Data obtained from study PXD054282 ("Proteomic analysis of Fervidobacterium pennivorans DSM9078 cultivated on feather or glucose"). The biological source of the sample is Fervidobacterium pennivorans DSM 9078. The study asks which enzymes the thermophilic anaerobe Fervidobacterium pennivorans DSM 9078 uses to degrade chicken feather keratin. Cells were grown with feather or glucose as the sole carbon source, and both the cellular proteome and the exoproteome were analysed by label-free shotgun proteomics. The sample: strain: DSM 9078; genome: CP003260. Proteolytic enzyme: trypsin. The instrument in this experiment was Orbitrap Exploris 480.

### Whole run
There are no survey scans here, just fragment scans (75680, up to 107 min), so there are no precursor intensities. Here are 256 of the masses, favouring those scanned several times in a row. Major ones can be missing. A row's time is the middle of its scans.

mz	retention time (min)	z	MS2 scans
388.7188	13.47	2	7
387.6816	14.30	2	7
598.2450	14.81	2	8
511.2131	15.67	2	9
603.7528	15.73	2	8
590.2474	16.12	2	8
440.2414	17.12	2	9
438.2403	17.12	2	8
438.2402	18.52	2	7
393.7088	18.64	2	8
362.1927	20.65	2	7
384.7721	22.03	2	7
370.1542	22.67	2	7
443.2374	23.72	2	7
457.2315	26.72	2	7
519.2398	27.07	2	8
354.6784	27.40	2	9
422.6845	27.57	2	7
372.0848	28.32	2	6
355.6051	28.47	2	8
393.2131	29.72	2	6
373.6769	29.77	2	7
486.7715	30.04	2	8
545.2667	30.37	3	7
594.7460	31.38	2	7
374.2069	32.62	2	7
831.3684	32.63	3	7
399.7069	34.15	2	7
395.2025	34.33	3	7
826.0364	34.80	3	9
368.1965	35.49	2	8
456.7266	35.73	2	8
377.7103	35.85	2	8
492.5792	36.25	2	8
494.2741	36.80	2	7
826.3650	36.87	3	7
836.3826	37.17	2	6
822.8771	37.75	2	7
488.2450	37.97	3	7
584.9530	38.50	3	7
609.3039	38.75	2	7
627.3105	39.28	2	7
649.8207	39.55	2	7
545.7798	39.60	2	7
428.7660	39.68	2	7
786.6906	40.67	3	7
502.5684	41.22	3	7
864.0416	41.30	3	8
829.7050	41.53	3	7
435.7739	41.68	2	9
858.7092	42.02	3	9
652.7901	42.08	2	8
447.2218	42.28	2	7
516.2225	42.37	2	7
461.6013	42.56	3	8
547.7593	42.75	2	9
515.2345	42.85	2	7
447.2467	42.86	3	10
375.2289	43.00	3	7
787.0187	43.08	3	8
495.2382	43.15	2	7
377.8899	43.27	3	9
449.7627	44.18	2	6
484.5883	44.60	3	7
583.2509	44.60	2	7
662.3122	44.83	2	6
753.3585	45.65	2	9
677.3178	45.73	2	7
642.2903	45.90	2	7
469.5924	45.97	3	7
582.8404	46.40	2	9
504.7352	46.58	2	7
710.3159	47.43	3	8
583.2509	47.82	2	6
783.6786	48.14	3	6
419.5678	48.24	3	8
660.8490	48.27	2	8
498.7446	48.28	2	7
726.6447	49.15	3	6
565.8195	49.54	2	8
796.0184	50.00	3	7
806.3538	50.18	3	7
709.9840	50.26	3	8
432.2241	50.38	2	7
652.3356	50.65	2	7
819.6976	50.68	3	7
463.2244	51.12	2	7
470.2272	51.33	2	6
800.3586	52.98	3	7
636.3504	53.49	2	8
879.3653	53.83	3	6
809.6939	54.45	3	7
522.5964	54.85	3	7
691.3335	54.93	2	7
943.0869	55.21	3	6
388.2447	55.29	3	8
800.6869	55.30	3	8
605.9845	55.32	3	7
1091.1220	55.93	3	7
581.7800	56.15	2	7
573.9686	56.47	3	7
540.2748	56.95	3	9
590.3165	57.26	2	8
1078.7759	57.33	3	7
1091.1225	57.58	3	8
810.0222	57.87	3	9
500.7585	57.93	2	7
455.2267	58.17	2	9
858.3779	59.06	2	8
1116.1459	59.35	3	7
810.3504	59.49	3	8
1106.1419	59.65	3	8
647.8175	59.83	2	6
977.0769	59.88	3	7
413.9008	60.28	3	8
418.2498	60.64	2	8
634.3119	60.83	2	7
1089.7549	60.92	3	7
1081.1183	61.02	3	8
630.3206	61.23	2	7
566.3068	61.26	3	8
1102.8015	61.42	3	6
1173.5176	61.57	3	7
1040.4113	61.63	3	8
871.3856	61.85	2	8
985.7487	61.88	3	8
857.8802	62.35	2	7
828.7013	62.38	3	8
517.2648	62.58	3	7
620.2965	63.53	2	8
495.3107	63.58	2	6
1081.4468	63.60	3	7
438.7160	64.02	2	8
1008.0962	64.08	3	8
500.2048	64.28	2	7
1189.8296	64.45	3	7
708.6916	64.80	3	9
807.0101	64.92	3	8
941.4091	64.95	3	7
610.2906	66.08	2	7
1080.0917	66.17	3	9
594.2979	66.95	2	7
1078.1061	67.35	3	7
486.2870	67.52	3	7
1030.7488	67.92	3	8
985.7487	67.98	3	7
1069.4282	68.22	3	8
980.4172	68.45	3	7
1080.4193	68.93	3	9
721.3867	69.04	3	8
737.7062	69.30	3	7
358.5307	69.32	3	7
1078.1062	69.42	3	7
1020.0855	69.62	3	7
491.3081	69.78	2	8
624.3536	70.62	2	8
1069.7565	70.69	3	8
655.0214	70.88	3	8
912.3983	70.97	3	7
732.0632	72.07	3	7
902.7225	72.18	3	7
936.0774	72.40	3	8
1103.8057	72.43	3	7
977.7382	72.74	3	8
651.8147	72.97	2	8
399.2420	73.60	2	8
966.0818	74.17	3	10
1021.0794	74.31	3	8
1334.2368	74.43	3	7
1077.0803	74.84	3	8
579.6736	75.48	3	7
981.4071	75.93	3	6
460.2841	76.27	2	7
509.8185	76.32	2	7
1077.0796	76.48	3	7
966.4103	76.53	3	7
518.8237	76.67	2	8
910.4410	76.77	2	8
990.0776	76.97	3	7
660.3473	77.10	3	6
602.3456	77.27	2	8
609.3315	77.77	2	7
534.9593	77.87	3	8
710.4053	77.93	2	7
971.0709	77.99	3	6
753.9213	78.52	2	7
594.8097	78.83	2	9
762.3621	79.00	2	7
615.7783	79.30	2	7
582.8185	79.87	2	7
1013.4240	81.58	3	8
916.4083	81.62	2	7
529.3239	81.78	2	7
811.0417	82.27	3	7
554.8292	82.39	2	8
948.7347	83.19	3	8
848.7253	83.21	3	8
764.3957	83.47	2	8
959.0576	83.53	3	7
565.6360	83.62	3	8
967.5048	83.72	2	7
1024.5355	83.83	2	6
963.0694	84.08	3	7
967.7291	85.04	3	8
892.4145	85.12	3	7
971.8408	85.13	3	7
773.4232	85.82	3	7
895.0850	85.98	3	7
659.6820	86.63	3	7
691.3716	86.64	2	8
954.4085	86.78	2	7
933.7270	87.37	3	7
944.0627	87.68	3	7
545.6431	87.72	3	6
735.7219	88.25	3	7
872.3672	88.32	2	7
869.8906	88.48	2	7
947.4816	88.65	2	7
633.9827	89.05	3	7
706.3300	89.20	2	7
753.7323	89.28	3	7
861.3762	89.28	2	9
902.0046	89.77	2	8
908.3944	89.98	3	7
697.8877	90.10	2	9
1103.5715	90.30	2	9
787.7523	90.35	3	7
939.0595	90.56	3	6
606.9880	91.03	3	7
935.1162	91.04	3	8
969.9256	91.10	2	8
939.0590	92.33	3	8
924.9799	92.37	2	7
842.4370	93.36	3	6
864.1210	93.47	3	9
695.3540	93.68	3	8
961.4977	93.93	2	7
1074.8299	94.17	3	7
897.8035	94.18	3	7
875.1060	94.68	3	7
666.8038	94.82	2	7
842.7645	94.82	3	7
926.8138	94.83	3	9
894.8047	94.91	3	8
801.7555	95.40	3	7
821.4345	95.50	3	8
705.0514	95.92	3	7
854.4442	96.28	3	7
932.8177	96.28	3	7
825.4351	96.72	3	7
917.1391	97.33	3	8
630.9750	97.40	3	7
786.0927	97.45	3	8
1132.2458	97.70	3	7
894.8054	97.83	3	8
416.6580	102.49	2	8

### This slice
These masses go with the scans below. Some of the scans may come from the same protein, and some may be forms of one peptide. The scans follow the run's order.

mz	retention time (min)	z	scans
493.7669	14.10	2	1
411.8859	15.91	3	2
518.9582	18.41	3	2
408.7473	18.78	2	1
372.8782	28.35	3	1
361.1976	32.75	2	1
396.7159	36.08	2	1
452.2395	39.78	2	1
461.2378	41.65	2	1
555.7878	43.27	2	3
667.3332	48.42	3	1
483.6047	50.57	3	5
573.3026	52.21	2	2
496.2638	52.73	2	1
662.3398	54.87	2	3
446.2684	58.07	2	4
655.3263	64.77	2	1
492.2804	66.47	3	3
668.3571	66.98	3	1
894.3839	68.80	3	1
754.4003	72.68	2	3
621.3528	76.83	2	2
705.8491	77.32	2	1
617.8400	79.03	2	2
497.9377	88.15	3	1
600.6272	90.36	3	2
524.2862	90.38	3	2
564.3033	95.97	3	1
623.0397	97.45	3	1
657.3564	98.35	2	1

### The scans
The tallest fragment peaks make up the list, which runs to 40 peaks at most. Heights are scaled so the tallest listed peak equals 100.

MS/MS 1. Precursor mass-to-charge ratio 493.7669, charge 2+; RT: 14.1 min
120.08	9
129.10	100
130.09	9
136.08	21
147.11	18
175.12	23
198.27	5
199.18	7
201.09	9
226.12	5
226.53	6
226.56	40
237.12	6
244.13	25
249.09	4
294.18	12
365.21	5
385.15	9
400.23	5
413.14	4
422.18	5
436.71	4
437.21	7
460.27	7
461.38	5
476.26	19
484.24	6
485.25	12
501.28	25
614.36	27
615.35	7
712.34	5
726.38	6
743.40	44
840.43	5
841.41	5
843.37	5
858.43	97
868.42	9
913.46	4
ID: KDEITRPQ
Estimated probability: 0.99
From: Hydrogenase, Fe-only (Ferpe_0292, H9UA90)
Matched peaks: y3 400.23, y4 501.28, y5 614.36, y7 858.43, b2 244.13, b6 743.40, y7-NH3 841.41, b2-H2O 226.12, b6-NH3 726.38, parent-NH3++ 485.25

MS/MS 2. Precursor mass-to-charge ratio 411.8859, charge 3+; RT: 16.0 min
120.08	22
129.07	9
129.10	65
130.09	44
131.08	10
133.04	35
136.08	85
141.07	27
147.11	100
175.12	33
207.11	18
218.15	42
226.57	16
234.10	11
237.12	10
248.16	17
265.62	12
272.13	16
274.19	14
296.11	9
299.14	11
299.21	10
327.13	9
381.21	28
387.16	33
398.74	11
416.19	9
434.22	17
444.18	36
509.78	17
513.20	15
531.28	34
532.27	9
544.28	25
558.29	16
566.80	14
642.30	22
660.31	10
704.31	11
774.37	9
ID: TNTERVESAVK
Estimated probability: 0.90
From: Hydrogenase, Fe-only (Ferpe_0292, H9UA90)
Matched peaks: y1 147.11, y9++ 509.78, y10++ 566.80, b10++ 544.28, y1-H2O 129.10, y1-NH3 130.09, y3-H2O 299.21, y10-NH3++ 558.29, b3-H2O 299.14

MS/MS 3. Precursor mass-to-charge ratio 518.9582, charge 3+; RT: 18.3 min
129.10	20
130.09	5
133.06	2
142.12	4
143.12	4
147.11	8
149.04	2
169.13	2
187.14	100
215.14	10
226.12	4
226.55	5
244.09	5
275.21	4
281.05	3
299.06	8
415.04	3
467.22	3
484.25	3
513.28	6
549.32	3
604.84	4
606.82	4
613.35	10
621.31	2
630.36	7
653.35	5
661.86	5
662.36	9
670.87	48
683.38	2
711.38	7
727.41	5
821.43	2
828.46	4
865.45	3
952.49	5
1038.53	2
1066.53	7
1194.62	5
ID: TIDQLRPTPGSNKK
Estimated probability: 0.99
From: Large ribosomal subunit protein uL15 (rplO, H9UD78)
Matched peaks: y1 147.11, y2 275.21, y6 630.36, y8 828.46, y10++ 549.32, y11++ 613.35, y12++ 670.87, b2 215.14, b6 727.41, y1-H2O 129.10, y1-NH3 130.09, y11-NH3++ 604.84, y12-H2O++ 661.86, y12-NH3++ 662.36, a2 187.14, parent-NH3+++ 513.28, int(DQ) 244.09, int(PGSNK) 484.25

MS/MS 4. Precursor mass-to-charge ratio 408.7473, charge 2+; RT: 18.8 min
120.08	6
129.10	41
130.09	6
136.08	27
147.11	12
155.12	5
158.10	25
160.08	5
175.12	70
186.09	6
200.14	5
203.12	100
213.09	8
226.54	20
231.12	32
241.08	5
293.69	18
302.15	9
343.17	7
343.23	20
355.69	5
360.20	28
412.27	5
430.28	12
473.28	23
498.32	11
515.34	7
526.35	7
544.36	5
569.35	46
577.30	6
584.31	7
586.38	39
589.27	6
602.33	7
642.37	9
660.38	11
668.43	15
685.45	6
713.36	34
ID: MVAALRR
Estimated probability: 0.98
From: Hydrogenase, Fe-only (Ferpe_0292, H9UA90)
Matched peaks: y1 175.12, y4 515.34, y5 586.38, y5++ 293.69, y6 685.45, y6++ 343.23, b2 231.12, b3 302.15, b6 642.37, y4-NH3 498.32, y5-NH3 569.35, y6-NH3 668.43, a2 203.12, int(AALR) 412.27

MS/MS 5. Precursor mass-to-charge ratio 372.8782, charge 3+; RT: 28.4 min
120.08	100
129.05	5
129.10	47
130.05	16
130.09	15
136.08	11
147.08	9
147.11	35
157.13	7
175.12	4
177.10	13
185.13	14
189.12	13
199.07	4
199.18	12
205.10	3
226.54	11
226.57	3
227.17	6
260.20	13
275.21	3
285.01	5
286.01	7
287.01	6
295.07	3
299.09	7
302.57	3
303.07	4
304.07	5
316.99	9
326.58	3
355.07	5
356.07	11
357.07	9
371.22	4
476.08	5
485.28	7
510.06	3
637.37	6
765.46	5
ID: FGFKNFTKK
Estimated probability: 0.99
From: Large ribosomal subunit protein uL15 (rplO, H9UD78)
Matched peaks: y1 147.11, y2 275.21, y5 637.37, y6 765.46, y8++ 485.28, b2 205.10, y1-H2O 129.10, y1-NH3 130.09, a2 177.10, Imm-F 120.08

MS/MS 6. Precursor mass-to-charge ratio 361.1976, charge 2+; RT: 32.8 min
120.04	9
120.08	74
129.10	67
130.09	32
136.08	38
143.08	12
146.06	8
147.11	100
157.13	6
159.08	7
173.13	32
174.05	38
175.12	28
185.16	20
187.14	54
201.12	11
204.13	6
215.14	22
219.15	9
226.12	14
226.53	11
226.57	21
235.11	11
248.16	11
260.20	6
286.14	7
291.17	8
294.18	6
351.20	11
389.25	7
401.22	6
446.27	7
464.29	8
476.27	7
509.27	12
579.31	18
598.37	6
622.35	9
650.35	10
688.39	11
ID: AADLGFK
Estimated probability: 0.99
From: Hydrogenase, Fe-only (Ferpe_0292, H9UA90)
Matched peaks: y1 147.11, y2 294.18, y3 351.20, y4 464.29, y5 579.31, y6 650.35, b2 143.08, y1-H2O 129.10, y1-NH3 130.09, int(DLG) 286.14, Imm-F 120.08

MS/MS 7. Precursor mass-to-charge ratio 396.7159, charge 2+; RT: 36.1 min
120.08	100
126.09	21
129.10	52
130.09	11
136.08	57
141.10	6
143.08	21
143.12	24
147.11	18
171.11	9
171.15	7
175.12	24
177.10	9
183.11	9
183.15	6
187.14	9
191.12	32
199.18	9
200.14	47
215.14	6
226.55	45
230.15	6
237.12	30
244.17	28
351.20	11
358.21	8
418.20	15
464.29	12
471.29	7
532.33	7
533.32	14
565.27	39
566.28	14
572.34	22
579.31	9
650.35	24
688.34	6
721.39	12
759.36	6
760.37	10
Compared with scan 6, the neutral mass is about 71.04 Da heavier. Recurring here: scan 6's b2, y1, y3, y4, y5 and y6.
ID: AAADLGFK
Estimated probability: 0.99
From: Hydrogenase, Fe-only (Ferpe_0292, H9UA90)
Matched peaks: y1 147.11, y3 351.20, y4 464.29, y5 579.31, y6 650.35, y7 721.39, b2 143.08, y1-H2O 129.10, y1-NH3 130.09, Imm-F 120.08

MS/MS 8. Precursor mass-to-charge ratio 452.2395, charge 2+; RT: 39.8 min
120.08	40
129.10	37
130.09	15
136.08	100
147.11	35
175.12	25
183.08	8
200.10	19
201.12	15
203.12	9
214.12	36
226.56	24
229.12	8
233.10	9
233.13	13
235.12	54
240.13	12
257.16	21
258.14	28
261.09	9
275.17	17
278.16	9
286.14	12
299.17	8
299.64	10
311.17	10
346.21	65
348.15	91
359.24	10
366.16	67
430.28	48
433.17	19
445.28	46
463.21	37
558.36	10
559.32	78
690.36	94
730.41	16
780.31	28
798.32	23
ID: GGVMEAALR
Estimated probability: 0.99
From: Hydrogenase, Fe-only (Ferpe_0292, H9UA90)
Matched peaks: y1 175.12, y3 359.24, y4 430.28, y5 559.32, y6 690.36, b3 214.12

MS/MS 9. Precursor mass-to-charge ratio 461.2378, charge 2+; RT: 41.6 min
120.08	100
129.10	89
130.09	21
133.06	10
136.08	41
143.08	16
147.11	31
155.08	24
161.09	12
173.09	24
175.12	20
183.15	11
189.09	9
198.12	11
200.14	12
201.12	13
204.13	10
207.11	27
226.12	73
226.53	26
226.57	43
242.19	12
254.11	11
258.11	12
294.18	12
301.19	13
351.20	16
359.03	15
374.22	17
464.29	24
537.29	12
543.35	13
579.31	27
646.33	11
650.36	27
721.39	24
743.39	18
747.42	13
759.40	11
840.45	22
Relative to scan 7, the neutral mass is about 129.04 Da heavier. Shared peaks include that scan's y1, y3, y4, y5, y6 and y7.
ID: EAAADLGFK
Estimated probability: 0.99
From: Hydrogenase, Fe-only (Ferpe_0292, H9UA90)
Matched peaks: y1 147.11, y2 294.18, y3 351.20, y4 464.29, y5 579.31, y6 650.36, y7 721.39, y1-H2O 129.10, y1-NH3 130.09, b3-H2O 254.11, a2 173.09, int(AAD) 258.11, Imm-F 120.08

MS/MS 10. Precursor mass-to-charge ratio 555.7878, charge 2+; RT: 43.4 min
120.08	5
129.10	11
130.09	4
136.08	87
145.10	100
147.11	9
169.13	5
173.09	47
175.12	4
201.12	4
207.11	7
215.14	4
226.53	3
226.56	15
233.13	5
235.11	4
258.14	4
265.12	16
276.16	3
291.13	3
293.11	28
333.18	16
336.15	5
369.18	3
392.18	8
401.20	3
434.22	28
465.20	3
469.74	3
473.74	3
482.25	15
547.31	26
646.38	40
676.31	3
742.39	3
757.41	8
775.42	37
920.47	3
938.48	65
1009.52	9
ID: TAYEVLTGEK
Estimated probability: 0.99
From: Hydrogenase, Fe-only (Ferpe_0292, H9UA90)
Matched peaks: y1 147.11, y2 276.16, y3 333.18, y4 434.22, y5 547.31, y6 646.38, y7 775.42, y8 938.48, y8++ 469.74, y9 1009.52, b2 173.09, b3 336.15, b4 465.20, y1-H2O 129.10, y1-NH3 130.09, y2-H2O 258.14, y7-H2O 757.41, y8-H2O 920.47, a2 145.10, int(AY-CO) 207.11, int(LT) 215.14, int(AY) 235.11, int(YE-CO) 265.12, int(YE) 293.11, int(YEV) 392.18, int(LTGE) 401.20, Imm-Y 136.08

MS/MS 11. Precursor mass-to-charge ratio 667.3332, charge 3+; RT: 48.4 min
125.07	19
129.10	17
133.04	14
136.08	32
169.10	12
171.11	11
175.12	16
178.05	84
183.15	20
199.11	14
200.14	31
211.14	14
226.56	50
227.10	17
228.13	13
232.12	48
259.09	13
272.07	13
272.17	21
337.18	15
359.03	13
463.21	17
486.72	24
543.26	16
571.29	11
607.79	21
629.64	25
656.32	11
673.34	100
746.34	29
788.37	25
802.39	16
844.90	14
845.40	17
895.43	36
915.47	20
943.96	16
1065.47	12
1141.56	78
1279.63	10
ID: IPTLC(cam)HHPELEPIGAC(cam)R
Estimated probability: 0.99
From: Hydrogenase, Fe-only (Ferpe_0292, H9UA90)
Matched peaks: y1 175.12, y4 463.21, y6 673.34, y6++ 337.18, y7 802.39, y8 915.47, y10 1141.56, y10++ 571.29, y13++ 788.37, y14++ 844.90, y15++ 895.43, y16++ 943.96, y16+++ 629.64, b2 211.14, b9++ 543.26, y6-NH3 656.32, a2 183.15, int(IG) 171.11, int(PT) 199.11, int(PE) 227.10, int(PTLC(cam)HH) 746.34, Imm-C(cam) 133.04, y14++ iso1 845.40

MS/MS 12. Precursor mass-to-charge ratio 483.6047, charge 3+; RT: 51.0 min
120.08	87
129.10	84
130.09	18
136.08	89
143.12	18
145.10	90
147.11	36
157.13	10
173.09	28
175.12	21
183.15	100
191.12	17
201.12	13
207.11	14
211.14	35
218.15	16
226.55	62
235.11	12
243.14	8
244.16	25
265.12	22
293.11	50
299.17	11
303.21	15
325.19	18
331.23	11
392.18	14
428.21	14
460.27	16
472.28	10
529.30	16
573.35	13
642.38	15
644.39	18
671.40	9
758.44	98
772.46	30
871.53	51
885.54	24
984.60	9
Against scan 10, the neutral mass is about 338.23 Da heavier. Recurring here: scan 10's b2 and y1. Shifted by that mass: scan 10's y3 to 671.40 (y6 here), y4 to 772.46 (y7 here), y5 to 885.54 (y8 here), y6 to 984.60 (y9 here).
ID: TAYEVLTGEKLPK
Estimated probability: 0.99
From: Hydrogenase, Fe-only (Ferpe_0292, H9UA90)
Matched peaks: y1 147.11, y2 244.16, y6 671.40, y7 772.46, y8 885.54, y9 984.60, b2 173.09, y1-H2O 129.10, y1-NH3 130.09, a2 145.10, int(YEV) 392.18, Imm-Y 136.08

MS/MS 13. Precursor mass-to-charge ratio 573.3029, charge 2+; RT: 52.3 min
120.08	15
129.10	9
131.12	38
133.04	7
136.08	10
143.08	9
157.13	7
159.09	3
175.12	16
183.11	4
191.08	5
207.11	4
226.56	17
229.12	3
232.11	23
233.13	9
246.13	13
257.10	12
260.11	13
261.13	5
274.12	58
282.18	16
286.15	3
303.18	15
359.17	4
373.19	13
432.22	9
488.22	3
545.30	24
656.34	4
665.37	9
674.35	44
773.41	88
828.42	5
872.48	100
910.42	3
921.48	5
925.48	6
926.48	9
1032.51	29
ID: IC(cam)VVEIEGAR
Estimated probability: 0.99
From: Hydrogenase, Fe-only (Ferpe_0292, H9UA90)
Matched peaks: y1 175.12, y3 303.18, y4 432.22, y5 545.30, y6 674.35, y7 773.41, y8 872.48, y9 1032.51, b2 274.12, b3 373.19, y3-NH3 286.15, y6-H2O 656.34, a2 246.13, int(VE) 229.12, int(C(cam)V-CO) 232.11, int(C(cam)V) 260.11, int(C(cam)VV) 359.17, int(C(cam)VVE) 488.22, Imm-C(cam) 133.04

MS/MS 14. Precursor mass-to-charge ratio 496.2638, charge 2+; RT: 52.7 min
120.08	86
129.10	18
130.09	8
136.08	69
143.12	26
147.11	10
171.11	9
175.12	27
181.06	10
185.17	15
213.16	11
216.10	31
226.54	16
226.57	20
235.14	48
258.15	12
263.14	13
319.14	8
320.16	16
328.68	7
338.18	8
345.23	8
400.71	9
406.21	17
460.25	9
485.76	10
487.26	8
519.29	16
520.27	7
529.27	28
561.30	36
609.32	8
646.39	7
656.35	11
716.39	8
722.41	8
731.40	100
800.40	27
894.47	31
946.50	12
ID: QFEELGIR
Estimated probability: 0.60
From: GMP synthase [glutamine-hydrolyzing] (guaA, H9UA61), if the peptide is right
Matched peaks: y1 175.12, y3 345.23, y6 716.39, parent-H2O++ 487.26, Imm-F 120.08

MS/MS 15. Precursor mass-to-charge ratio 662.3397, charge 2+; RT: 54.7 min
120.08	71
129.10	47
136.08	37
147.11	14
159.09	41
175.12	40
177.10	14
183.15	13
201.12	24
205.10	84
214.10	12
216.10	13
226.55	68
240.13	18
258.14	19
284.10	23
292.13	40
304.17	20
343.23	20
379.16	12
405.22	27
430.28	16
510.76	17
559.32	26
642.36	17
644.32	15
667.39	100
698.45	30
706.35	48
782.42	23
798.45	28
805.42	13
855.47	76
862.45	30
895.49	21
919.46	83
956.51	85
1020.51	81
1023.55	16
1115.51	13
Compared with scan 8, the neutral mass is about 420.20 Da heavier. The peaks in common include scan 8's y1, y4 and y5.
ID: FGVTGGVM(ox)EAALR
Estimated probability: 0.99
From: Hydrogenase, Fe-only (Ferpe_0292, H9UA90)
Matched peaks: y1 175.12, y4 430.28, y5 559.32, y6 706.35, y7 805.42, y8 862.45, y9 919.46, y10 1020.51, y10++ 510.76, b2 205.10, b3 304.17, b4 405.22, y6-CH4SO 642.36, y8-CH4SO 798.45, y9-CH4SO 855.47, y10-CH4SO 956.51, a2 177.10, int(VT) 201.12, int(TGG) 216.10, int(GVT-H2O) 240.13, int(GVT) 258.14, Imm-F 120.08

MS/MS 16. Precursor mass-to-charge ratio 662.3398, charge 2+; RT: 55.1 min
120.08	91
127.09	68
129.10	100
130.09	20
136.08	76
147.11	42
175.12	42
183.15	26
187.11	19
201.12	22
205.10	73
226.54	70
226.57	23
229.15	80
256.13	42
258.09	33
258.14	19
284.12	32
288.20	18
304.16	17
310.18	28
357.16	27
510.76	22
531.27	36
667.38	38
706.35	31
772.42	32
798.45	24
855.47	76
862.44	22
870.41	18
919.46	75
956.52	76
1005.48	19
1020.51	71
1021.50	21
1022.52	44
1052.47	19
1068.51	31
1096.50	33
The same precursor as scan 15 and at about the same time. Recurring here: that scan's b2, b3, y1, y6, y8, y9, y10 and y10++.
ID: FGVTGGVM(ox)EAALR
Estimated probability: 0.99
From: Hydrogenase, Fe-only (Ferpe_0292, H9UA90)
Matched peaks: y1 175.12, y2 288.20, y6 706.35, y8 862.44, y9 919.46, y10 1020.51, y10++ 510.76, b2 205.10, b3 304.16, y8-CH4SO 798.45, y9-CH4SO 855.47, y10-CH4SO 956.52, int(GVT) 258.14, Imm-F 120.08

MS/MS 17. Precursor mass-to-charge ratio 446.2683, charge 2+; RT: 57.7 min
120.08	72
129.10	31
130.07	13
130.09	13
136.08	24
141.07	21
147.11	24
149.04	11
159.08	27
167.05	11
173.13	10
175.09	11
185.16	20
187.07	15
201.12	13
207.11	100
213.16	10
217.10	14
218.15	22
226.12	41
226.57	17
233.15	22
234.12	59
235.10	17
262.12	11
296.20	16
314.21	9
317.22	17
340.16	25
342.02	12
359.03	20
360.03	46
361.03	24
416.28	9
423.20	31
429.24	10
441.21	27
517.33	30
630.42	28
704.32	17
ID: NFLTVVAK
Estimated probability: 0.99
From: GMP synthase [glutamine-hydrolyzing] (guaA, H9UA61)
Matched peaks: y1 147.11, y2 218.15, y3 317.22, y4 416.28, y5 517.33, y6 630.42, b2 262.12, y1-H2O 129.10, y1-NH3 130.09, y2-NH3 201.12, a2 234.12, int(LTV-H2O) 296.20, int(LTV) 314.21, Imm-F 120.08

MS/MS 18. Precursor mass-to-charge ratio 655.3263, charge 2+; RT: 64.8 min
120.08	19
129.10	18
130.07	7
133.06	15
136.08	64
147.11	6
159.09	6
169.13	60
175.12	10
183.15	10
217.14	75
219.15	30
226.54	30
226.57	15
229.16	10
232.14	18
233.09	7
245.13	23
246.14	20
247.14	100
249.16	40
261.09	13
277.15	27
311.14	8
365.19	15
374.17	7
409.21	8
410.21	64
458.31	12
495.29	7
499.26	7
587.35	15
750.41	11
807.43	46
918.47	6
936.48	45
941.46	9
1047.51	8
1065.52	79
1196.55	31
ID: IMEEGYELIGR
Estimated probability: 0.99
From: Hydrogenase, Fe-only (Ferpe_0292, H9UA90)
Matched peaks: y1 175.12, y2 232.14, y4 458.31, y5 587.35, y6 750.41, y7 807.43, y8 936.48, y9 1065.52, y10 1196.55, b2 245.13, b3 374.17, y8-H2O 918.47, y9-H2O 1047.51, a2 217.14, int(ME-CO) 233.09, int(ME) 261.09, Imm-Y 136.08

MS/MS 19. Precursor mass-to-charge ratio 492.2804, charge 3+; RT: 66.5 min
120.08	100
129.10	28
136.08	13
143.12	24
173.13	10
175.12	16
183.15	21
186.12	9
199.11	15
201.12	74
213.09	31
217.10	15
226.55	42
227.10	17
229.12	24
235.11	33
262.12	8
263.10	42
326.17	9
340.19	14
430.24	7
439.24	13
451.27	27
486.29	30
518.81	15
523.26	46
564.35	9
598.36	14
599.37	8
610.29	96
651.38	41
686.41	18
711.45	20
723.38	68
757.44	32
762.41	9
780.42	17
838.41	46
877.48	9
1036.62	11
ID: GKELGLPESILYR
Estimated probability: 0.50
Competing matches: GKELGLPESIIYR [0.50]
Leucine and isoleucine cannot be told apart here.
From: GMP synthase [glutamine-hydrolyzing] (guaA, H9UA61)
Matched peaks for the leading candidate: y1 175.12, y3 451.27, y4 564.35, y5 651.38, y6 780.42, y7 877.48, y7++ 439.24, b2 186.12, b6 598.36, y6-H2O 762.41, y7-H2O++ 430.24, Imm-Y 136.08

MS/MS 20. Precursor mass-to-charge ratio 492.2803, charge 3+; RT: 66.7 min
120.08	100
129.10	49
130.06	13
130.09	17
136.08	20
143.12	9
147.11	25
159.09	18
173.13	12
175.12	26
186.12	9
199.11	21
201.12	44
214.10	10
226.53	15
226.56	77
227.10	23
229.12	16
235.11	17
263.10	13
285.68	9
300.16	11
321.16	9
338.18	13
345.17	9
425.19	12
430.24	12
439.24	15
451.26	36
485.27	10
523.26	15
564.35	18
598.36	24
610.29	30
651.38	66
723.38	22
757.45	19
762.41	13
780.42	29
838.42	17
ID: GKELGLPESILYR
Estimated probability: 0.50
Competing matches: GKELGLPESIIYR [0.50]
Leucine and isoleucine cannot be told apart here.
From: GMP synthase [glutamine-hydrolyzing] (guaA, H9UA61)
Matched peaks for the leading candidate: y1 175.12, y2 338.18, y3 451.26, y4 564.35, y5 651.38, y6 780.42, y7++ 439.24, b2 186.12, b5 485.27, b6 598.36, y2-NH3 321.16, y6-H2O 762.41, y7-H2O++ 430.24, int(ELG) 300.16, Imm-Y 136.08

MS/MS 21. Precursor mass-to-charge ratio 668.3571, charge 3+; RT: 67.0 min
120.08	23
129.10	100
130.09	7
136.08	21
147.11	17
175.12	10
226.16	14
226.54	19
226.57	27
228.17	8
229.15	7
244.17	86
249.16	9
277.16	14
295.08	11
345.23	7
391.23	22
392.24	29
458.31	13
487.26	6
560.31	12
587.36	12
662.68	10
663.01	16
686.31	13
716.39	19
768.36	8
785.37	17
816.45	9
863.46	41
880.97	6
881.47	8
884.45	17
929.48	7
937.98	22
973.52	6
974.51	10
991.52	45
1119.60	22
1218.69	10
ID: KNEGQEVVKQFEELGIR
Estimated probability: 0.99
From: GMP synthase [glutamine-hydrolyzing] (guaA, H9UA61)
Matched peaks: y1 175.12, y3 345.23, y4 458.31, y5 587.36, y6 716.39, y7 863.46, y8 991.52, y9 1119.60, y9++ 560.31, y10 1218.69, y14++ 816.45, y15++ 880.97, y16++ 937.98, b6 686.31, b7 785.37, b8 884.45, y8-H2O 973.52, y8-NH3 974.51, y8-H2O++ 487.26, y16-NH3++ 929.48, b7-NH3 768.36, parent-NH3+++ 662.68, int(VK) 228.17, Imm-F 120.08, y15++ iso1 881.47

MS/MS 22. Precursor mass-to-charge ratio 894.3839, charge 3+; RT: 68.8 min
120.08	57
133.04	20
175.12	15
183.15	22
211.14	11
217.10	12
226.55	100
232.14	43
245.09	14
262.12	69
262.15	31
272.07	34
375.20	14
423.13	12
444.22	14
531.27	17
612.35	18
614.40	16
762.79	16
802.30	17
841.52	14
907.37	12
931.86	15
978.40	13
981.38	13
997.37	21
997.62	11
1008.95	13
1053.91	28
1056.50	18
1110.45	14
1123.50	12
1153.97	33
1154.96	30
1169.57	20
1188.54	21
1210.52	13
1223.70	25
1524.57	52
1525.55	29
ID: FNLSLIMSNHPHEC(cam)MYC(cam)EADGR
Estimated probability: 0.90
From: Hydrogenase, Fe-only (Ferpe_0292, H9UA90)
Matched peaks: y1 175.12, y2 232.14, y12 1524.57, y12++ 762.79, y15++ 931.86, y16++ 997.37, y17++ 1053.91, y18++ 1110.45, y19++ 1153.97, y20++ 1210.52, b2 262.12, b3 375.20, b2-NH3 245.09, b4-H2O 444.22, Imm-F 120.08, Imm-C(cam) 133.04

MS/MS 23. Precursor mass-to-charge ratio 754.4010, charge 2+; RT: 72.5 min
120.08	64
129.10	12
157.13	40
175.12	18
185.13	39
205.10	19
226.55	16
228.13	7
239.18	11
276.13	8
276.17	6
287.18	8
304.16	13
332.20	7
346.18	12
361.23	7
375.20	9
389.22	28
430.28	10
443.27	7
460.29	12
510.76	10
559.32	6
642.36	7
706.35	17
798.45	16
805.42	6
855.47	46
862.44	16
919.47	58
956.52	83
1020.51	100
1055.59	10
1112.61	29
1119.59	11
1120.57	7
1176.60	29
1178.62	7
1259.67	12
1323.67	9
ID: AIFGVTGGVM(ox)EAALR
Estimated probability: 0.50
Competing matches: ALFGVTGGVM(ox)EAALR [0.50]
Leucine and isoleucine cannot be told apart here.
From: Hydrogenase, Fe-only (Ferpe_0292, H9UA90)
Matched peaks for the leading candidate: y1 175.12, y4 430.28, y5 559.32, y6 706.35, y7 805.42, y8 862.44, y9 919.47, y10 1020.51, y10++ 510.76, y11 1119.59, y12 1176.60, y13 1323.67, b2 185.13, b3 332.20, b4 389.22, y6-CH4SO 642.36, y8-CH4SO 798.45, y9-CH4SO 855.47, y10-CH4SO 956.52, y11-CH4SO 1055.59, y12-CH4SO 1112.61, y13-CH4SO 1259.67, a2 157.13, a4 361.23, int(FG) 205.10, int(FGV) 304.16, Imm-F 120.08

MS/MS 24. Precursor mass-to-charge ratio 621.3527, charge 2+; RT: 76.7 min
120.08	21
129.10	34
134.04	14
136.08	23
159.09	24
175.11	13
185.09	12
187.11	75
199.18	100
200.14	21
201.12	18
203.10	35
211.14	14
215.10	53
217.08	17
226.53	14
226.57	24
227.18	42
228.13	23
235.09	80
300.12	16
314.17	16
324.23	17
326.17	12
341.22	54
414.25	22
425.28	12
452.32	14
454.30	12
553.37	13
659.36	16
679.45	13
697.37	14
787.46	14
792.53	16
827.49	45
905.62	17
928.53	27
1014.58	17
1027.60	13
ID: DVVTPEVLLEK
Estimated probability: 0.60
From: Large ribosomal subunit protein uL15 (rplO, H9UD78), if the peptide is right
Matched peaks: y7 827.49, y7++ 414.25, y8 928.53, y9 1027.60, b2 215.10, b3 314.17, y1-H2O 129.10, a2 187.11, int(PEV) 326.17

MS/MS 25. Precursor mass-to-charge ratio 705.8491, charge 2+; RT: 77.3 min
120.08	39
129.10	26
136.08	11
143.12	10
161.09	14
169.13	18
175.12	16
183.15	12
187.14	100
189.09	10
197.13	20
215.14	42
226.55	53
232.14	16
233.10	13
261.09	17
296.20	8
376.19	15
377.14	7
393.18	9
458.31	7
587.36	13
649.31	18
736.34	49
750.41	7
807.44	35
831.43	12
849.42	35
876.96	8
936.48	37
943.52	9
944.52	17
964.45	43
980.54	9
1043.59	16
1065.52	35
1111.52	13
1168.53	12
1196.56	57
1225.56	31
Compared with scan 18, the neutral mass is about 101.05 Da heavier. Recurring here: scan 18's y2, y4, y5, y6, y7, y8, y9 and y10.
ID: TIMEEGYELIGR
Estimated probability: 0.99
From: Hydrogenase, Fe-only (Ferpe_0292, H9UA90)
Matched peaks: y1 175.12, y2 232.14, y4 458.31, y5 587.36, y6 750.41, y7 807.44, y8 936.48, y9 1065.52, y10 1196.56, b2 215.14, b2-H2O 197.13, a2 187.14, int(ME-CO) 233.10, int(ME) 261.09, Imm-Y 136.08

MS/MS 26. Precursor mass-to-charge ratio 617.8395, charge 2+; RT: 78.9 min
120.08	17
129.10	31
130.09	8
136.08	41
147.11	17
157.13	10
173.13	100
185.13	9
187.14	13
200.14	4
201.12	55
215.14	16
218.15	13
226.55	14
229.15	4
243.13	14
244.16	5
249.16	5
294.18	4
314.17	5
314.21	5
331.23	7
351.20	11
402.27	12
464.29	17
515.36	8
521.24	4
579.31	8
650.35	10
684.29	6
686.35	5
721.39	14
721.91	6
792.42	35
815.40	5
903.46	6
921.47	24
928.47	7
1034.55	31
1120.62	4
Relative to scan 9, this peptide measures about 313.20 Da heavier. The peaks in common include scan 9's y1, y2, y3, y4, y5, y6 and y7.
ID: TVLEAAADLGFK
Estimated probability: 0.99
From: Hydrogenase, Fe-only (Ferpe_0292, H9UA90)
Matched peaks: y1 147.11, y2 294.18, y3 351.20, y4 464.29, y5 579.31, y6 650.35, y7 721.39, y8 792.42, y9 921.47, y10 1034.55, b2 201.12, b3 314.21, y1-H2O 129.10, y1-NH3 130.09, y9-H2O 903.46, a2 173.13, int(LE-CO) 215.14, int(LE) 243.13, int(LEA) 314.17, Imm-F 120.08

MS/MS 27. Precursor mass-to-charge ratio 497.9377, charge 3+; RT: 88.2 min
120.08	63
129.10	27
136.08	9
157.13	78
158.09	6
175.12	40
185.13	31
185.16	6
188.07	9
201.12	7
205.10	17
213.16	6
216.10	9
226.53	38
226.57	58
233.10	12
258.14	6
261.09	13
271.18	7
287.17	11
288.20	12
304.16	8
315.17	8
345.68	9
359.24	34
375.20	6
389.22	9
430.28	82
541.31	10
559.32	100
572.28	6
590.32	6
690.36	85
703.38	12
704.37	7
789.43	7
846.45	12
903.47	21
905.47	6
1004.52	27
ID: AIFGVTGGVMEAALR
Estimated probability: 0.50
Competing matches: ALFGVTGGVMEAALR [0.50]
Leucine and isoleucine cannot be told apart here.
From: Hydrogenase, Fe-only (Ferpe_0292, H9UA90)
Matched peaks for the leading candidate: y1 175.12, y2 288.20, y3 359.24, y4 430.28, y5 559.32, y6 690.36, y6++ 345.68, y7 789.43, y8 846.45, y9 903.47, y10 1004.52, b2 185.13, b4 389.22, b8 703.38, y1-NH3 158.09, y2-NH3 271.18, y5-H2O 541.31, a2 157.13, int(VT) 201.12, int(FG) 205.10, int(TGG) 216.10, int(ME-CO) 233.10, int(GVT) 258.14, int(ME) 261.09, int(FGV) 304.16, int(GVTG) 315.17, Imm-F 120.08

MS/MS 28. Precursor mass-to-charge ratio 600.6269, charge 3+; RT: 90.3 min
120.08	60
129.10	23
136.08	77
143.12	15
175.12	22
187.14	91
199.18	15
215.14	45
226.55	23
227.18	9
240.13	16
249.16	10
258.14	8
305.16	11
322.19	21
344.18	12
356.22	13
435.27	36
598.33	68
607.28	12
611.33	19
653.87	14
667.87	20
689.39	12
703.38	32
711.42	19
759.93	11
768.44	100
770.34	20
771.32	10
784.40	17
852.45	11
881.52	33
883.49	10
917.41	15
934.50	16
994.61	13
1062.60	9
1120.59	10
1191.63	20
ID: IGHTFIDVFYEEAMK
Estimated probability: 0.90
From: GMP synthase [glutamine-hydrolyzing] (guaA, H9UA61)
Matched peaks: y5 607.28, y6 770.34, y7 917.41, b7 784.40, y1-H2O 129.10, a2 143.12, Imm-F 120.08, Imm-Y 136.08

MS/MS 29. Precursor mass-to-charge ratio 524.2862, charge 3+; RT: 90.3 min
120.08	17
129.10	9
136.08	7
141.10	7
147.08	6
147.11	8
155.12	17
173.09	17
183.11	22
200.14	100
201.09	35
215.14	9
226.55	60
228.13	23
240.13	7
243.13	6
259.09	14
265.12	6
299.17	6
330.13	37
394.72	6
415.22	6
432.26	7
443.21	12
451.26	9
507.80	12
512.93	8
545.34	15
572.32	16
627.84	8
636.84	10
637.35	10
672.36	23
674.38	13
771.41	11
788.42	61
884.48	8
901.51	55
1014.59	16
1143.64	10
ID: NLAEEIINELREK
Estimated probability: 0.99
From: GMP synthase [glutamine-hydrolyzing] (guaA, H9UA61)
Matched peaks: y1 147.11, y3 432.26, y4 545.34, y5 674.38, y6 788.42, y6++ 394.72, y7 901.51, y7++ 451.26, y8 1014.59, y8++ 507.80, y9 1143.64, y9++ 572.32, y10++ 636.84, y11++ 672.36, b2 228.13, b3 299.17, y1-H2O 129.10, y3-NH3 415.22, y6-NH3 771.41, y7-NH3 884.48, y10-H2O++ 627.84, a2 200.14, int(AE-CO) 173.09, int(AE) 201.09, int(EI-CO) 215.14, int(EI) 243.13, int(EE) 259.09, int(AEE) 330.13, int(LAEE) 443.21

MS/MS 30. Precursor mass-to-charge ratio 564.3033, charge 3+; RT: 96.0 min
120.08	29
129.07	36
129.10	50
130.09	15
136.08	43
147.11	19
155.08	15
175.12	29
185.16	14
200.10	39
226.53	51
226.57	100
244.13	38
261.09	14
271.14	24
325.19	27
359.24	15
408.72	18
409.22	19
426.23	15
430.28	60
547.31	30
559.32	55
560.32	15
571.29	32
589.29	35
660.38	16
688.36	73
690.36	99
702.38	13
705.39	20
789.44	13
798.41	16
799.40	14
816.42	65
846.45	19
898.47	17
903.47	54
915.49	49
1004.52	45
Relative to scan 8, the neutral mass is about 787.42 Da heavier. Shared peaks include scan 8's y1, y3, y4, y5 and y6.
ID: GAAALFGVTGGVMEAALR
Estimated probability: 0.99
From: Hydrogenase, Fe-only (Ferpe_0292, H9UA90)
Matched peaks: y1 175.12, y3 359.24, y4 430.28, y5 559.32, y6 690.36, y8 846.45, y9 903.47, y10 1004.52, b2 129.07, b3 200.10, b4 271.14, Imm-F 120.08

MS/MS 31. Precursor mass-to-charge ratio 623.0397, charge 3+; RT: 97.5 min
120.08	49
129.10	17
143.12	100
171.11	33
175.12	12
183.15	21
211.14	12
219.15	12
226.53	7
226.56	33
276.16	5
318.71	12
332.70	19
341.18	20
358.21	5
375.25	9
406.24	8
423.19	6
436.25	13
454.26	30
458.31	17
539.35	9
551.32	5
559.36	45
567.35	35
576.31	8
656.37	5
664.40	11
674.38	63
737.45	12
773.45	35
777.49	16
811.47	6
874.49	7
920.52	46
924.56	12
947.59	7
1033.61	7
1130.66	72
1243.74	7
ID: AVPDKLIPIFVDTGLLR
Estimated probability: 0.99
From: GMP synthase [glutamine-hydrolyzing] (guaA, H9UA61)
Matched peaks: y1 175.12, y4 458.31, y5 559.36, y6 674.38, y7 773.45, y8 920.52, y9 1033.61, y10 1130.66, y11 1243.74, b2 171.11, b7 737.45, b9 947.59, y6-H2O 656.37, a2 143.12, int(IP-CO) 183.15, int(IP) 211.14, int(PDK) 341.18, int(PIF) 358.21, int(PDKL) 454.26, int(PDKLI) 567.35, int(PDKLIP) 664.40, Imm-F 120.08

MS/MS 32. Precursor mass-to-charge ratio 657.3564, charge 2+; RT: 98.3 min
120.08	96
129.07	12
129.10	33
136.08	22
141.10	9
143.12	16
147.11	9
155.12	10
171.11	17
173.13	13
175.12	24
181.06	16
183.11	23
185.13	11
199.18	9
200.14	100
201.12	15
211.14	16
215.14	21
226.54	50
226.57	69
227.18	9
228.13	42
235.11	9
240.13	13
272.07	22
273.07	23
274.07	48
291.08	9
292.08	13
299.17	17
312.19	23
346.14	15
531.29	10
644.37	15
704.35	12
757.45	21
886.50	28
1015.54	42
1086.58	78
ID: NLAEEIINELR
Estimated probability: 0.50
Competing matches: NLAEELINELR [0.50]
Leucine and isoleucine cannot be told apart here.
From: GMP synthase [glutamine-hydrolyzing] (guaA, H9UA61)
Matched peaks for the leading candidate: y1 175.12, y4 531.29, y5 644.37, y6 757.45, y7 886.50, y8 1015.54, y9 1086.58, b2 228.13, b3 299.17, a2 200.14

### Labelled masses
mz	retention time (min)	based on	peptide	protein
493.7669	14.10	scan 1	KDEITRPQ	Hydrogenase, Fe-only (H9UA90)
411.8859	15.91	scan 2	TNTERVESAVK	Hydrogenase, Fe-only (H9UA90)
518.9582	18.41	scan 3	TIDQLRPTPGSNKK	rplO
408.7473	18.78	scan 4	MVAALRR	Hydrogenase, Fe-only (H9UA90)
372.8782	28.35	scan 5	FGFKNFTKK	rplO
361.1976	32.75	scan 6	AADLGFK	Hydrogenase, Fe-only (H9UA90)
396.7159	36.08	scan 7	AAADLGFK	Hydrogenase, Fe-only (H9UA90)
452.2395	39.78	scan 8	GGVMEAALR	Hydrogenase, Fe-only (H9UA90)
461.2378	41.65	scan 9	EAAADLGFK	Hydrogenase, Fe-only (H9UA90)
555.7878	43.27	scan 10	TAYEVLTGEK	Hydrogenase, Fe-only (H9UA90)
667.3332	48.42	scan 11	IPTLC(cam)HHPELEPIGAC(cam)R	Hydrogenase, Fe-only (H9UA90)
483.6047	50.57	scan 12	TAYEVLTGEKLPK	Hydrogenase, Fe-only (H9UA90)
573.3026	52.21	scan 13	IC(cam)VVEIEGAR	Hydrogenase, Fe-only (H9UA90)
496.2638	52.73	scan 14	QFEELGIR (uncertain)	guaA, if the peptide is right
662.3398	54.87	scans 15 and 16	FGVTGGVM(ox)EAALR	Hydrogenase, Fe-only (H9UA90)
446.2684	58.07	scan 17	NFLTVVAK	guaA
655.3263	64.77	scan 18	IMEEGYELIGR	Hydrogenase, Fe-only (H9UA90)
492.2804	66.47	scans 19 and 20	GKELGLPESILYR (I or L uncertain)	guaA
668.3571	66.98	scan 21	KNEGQEVVKQFEELGIR	guaA
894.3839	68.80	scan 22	FNLSLIMSNHPHEC(cam)MYC(cam)EADGR	Hydrogenase, Fe-only (H9UA90)
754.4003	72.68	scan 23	AIFGVTGGVM(ox)EAALR (I or L uncertain)	Hydrogenase, Fe-only (H9UA90)
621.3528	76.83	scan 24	DVVTPEVLLEK (uncertain)	rplO, if the peptide is right
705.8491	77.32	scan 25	TIMEEGYELIGR	Hydrogenase, Fe-only (H9UA90)
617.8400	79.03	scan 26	TVLEAAADLGFK	Hydrogenase, Fe-only (H9UA90)
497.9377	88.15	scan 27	AIFGVTGGVMEAALR (I or L uncertain)	Hydrogenase, Fe-only (H9UA90)
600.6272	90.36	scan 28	IGHTFIDVFYEEAMK	guaA
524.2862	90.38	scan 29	NLAEEIINELREK	guaA
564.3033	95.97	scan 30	GAAALFGVTGGVMEAALR	Hydrogenase, Fe-only (H9UA90)
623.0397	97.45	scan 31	AVPDKLIPIFVDTGLLR	guaA
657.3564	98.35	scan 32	NLAEEIINELR (I or L uncertain)	guaA

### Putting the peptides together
- Scans 1, 2, 4, 6, 7, 8, 9, 10, 11, 12, 13, 15, 16, 18, 22, 23, 25, 26, 27 and 30: 18 peptides of Hydrogenase, Fe-only (Ferpe_0292, H9UA90). These scans cover residues 18-56, 74-106, 254-260, 276-287, 360-367 and 413-443 of its 588 residues.
- Scans 3 and 5: 2 peptides of Large ribosomal subunit protein uL15 (rplO, H9UD78). These scans cover residues 6-19 and 68-76 of its 151 residues. Scan 24 may belong here too.
- Scans 17, 19, 20, 21, 28, 29, 31 and 32: 7 peptides of GMP synthase [glutamine-hydrolyzing] (guaA, H9UA61). These scans cover residues 184-191, 200-212, 237-270, 297-311 and 378-390 of its 515 residues. Scan 14 may belong here too.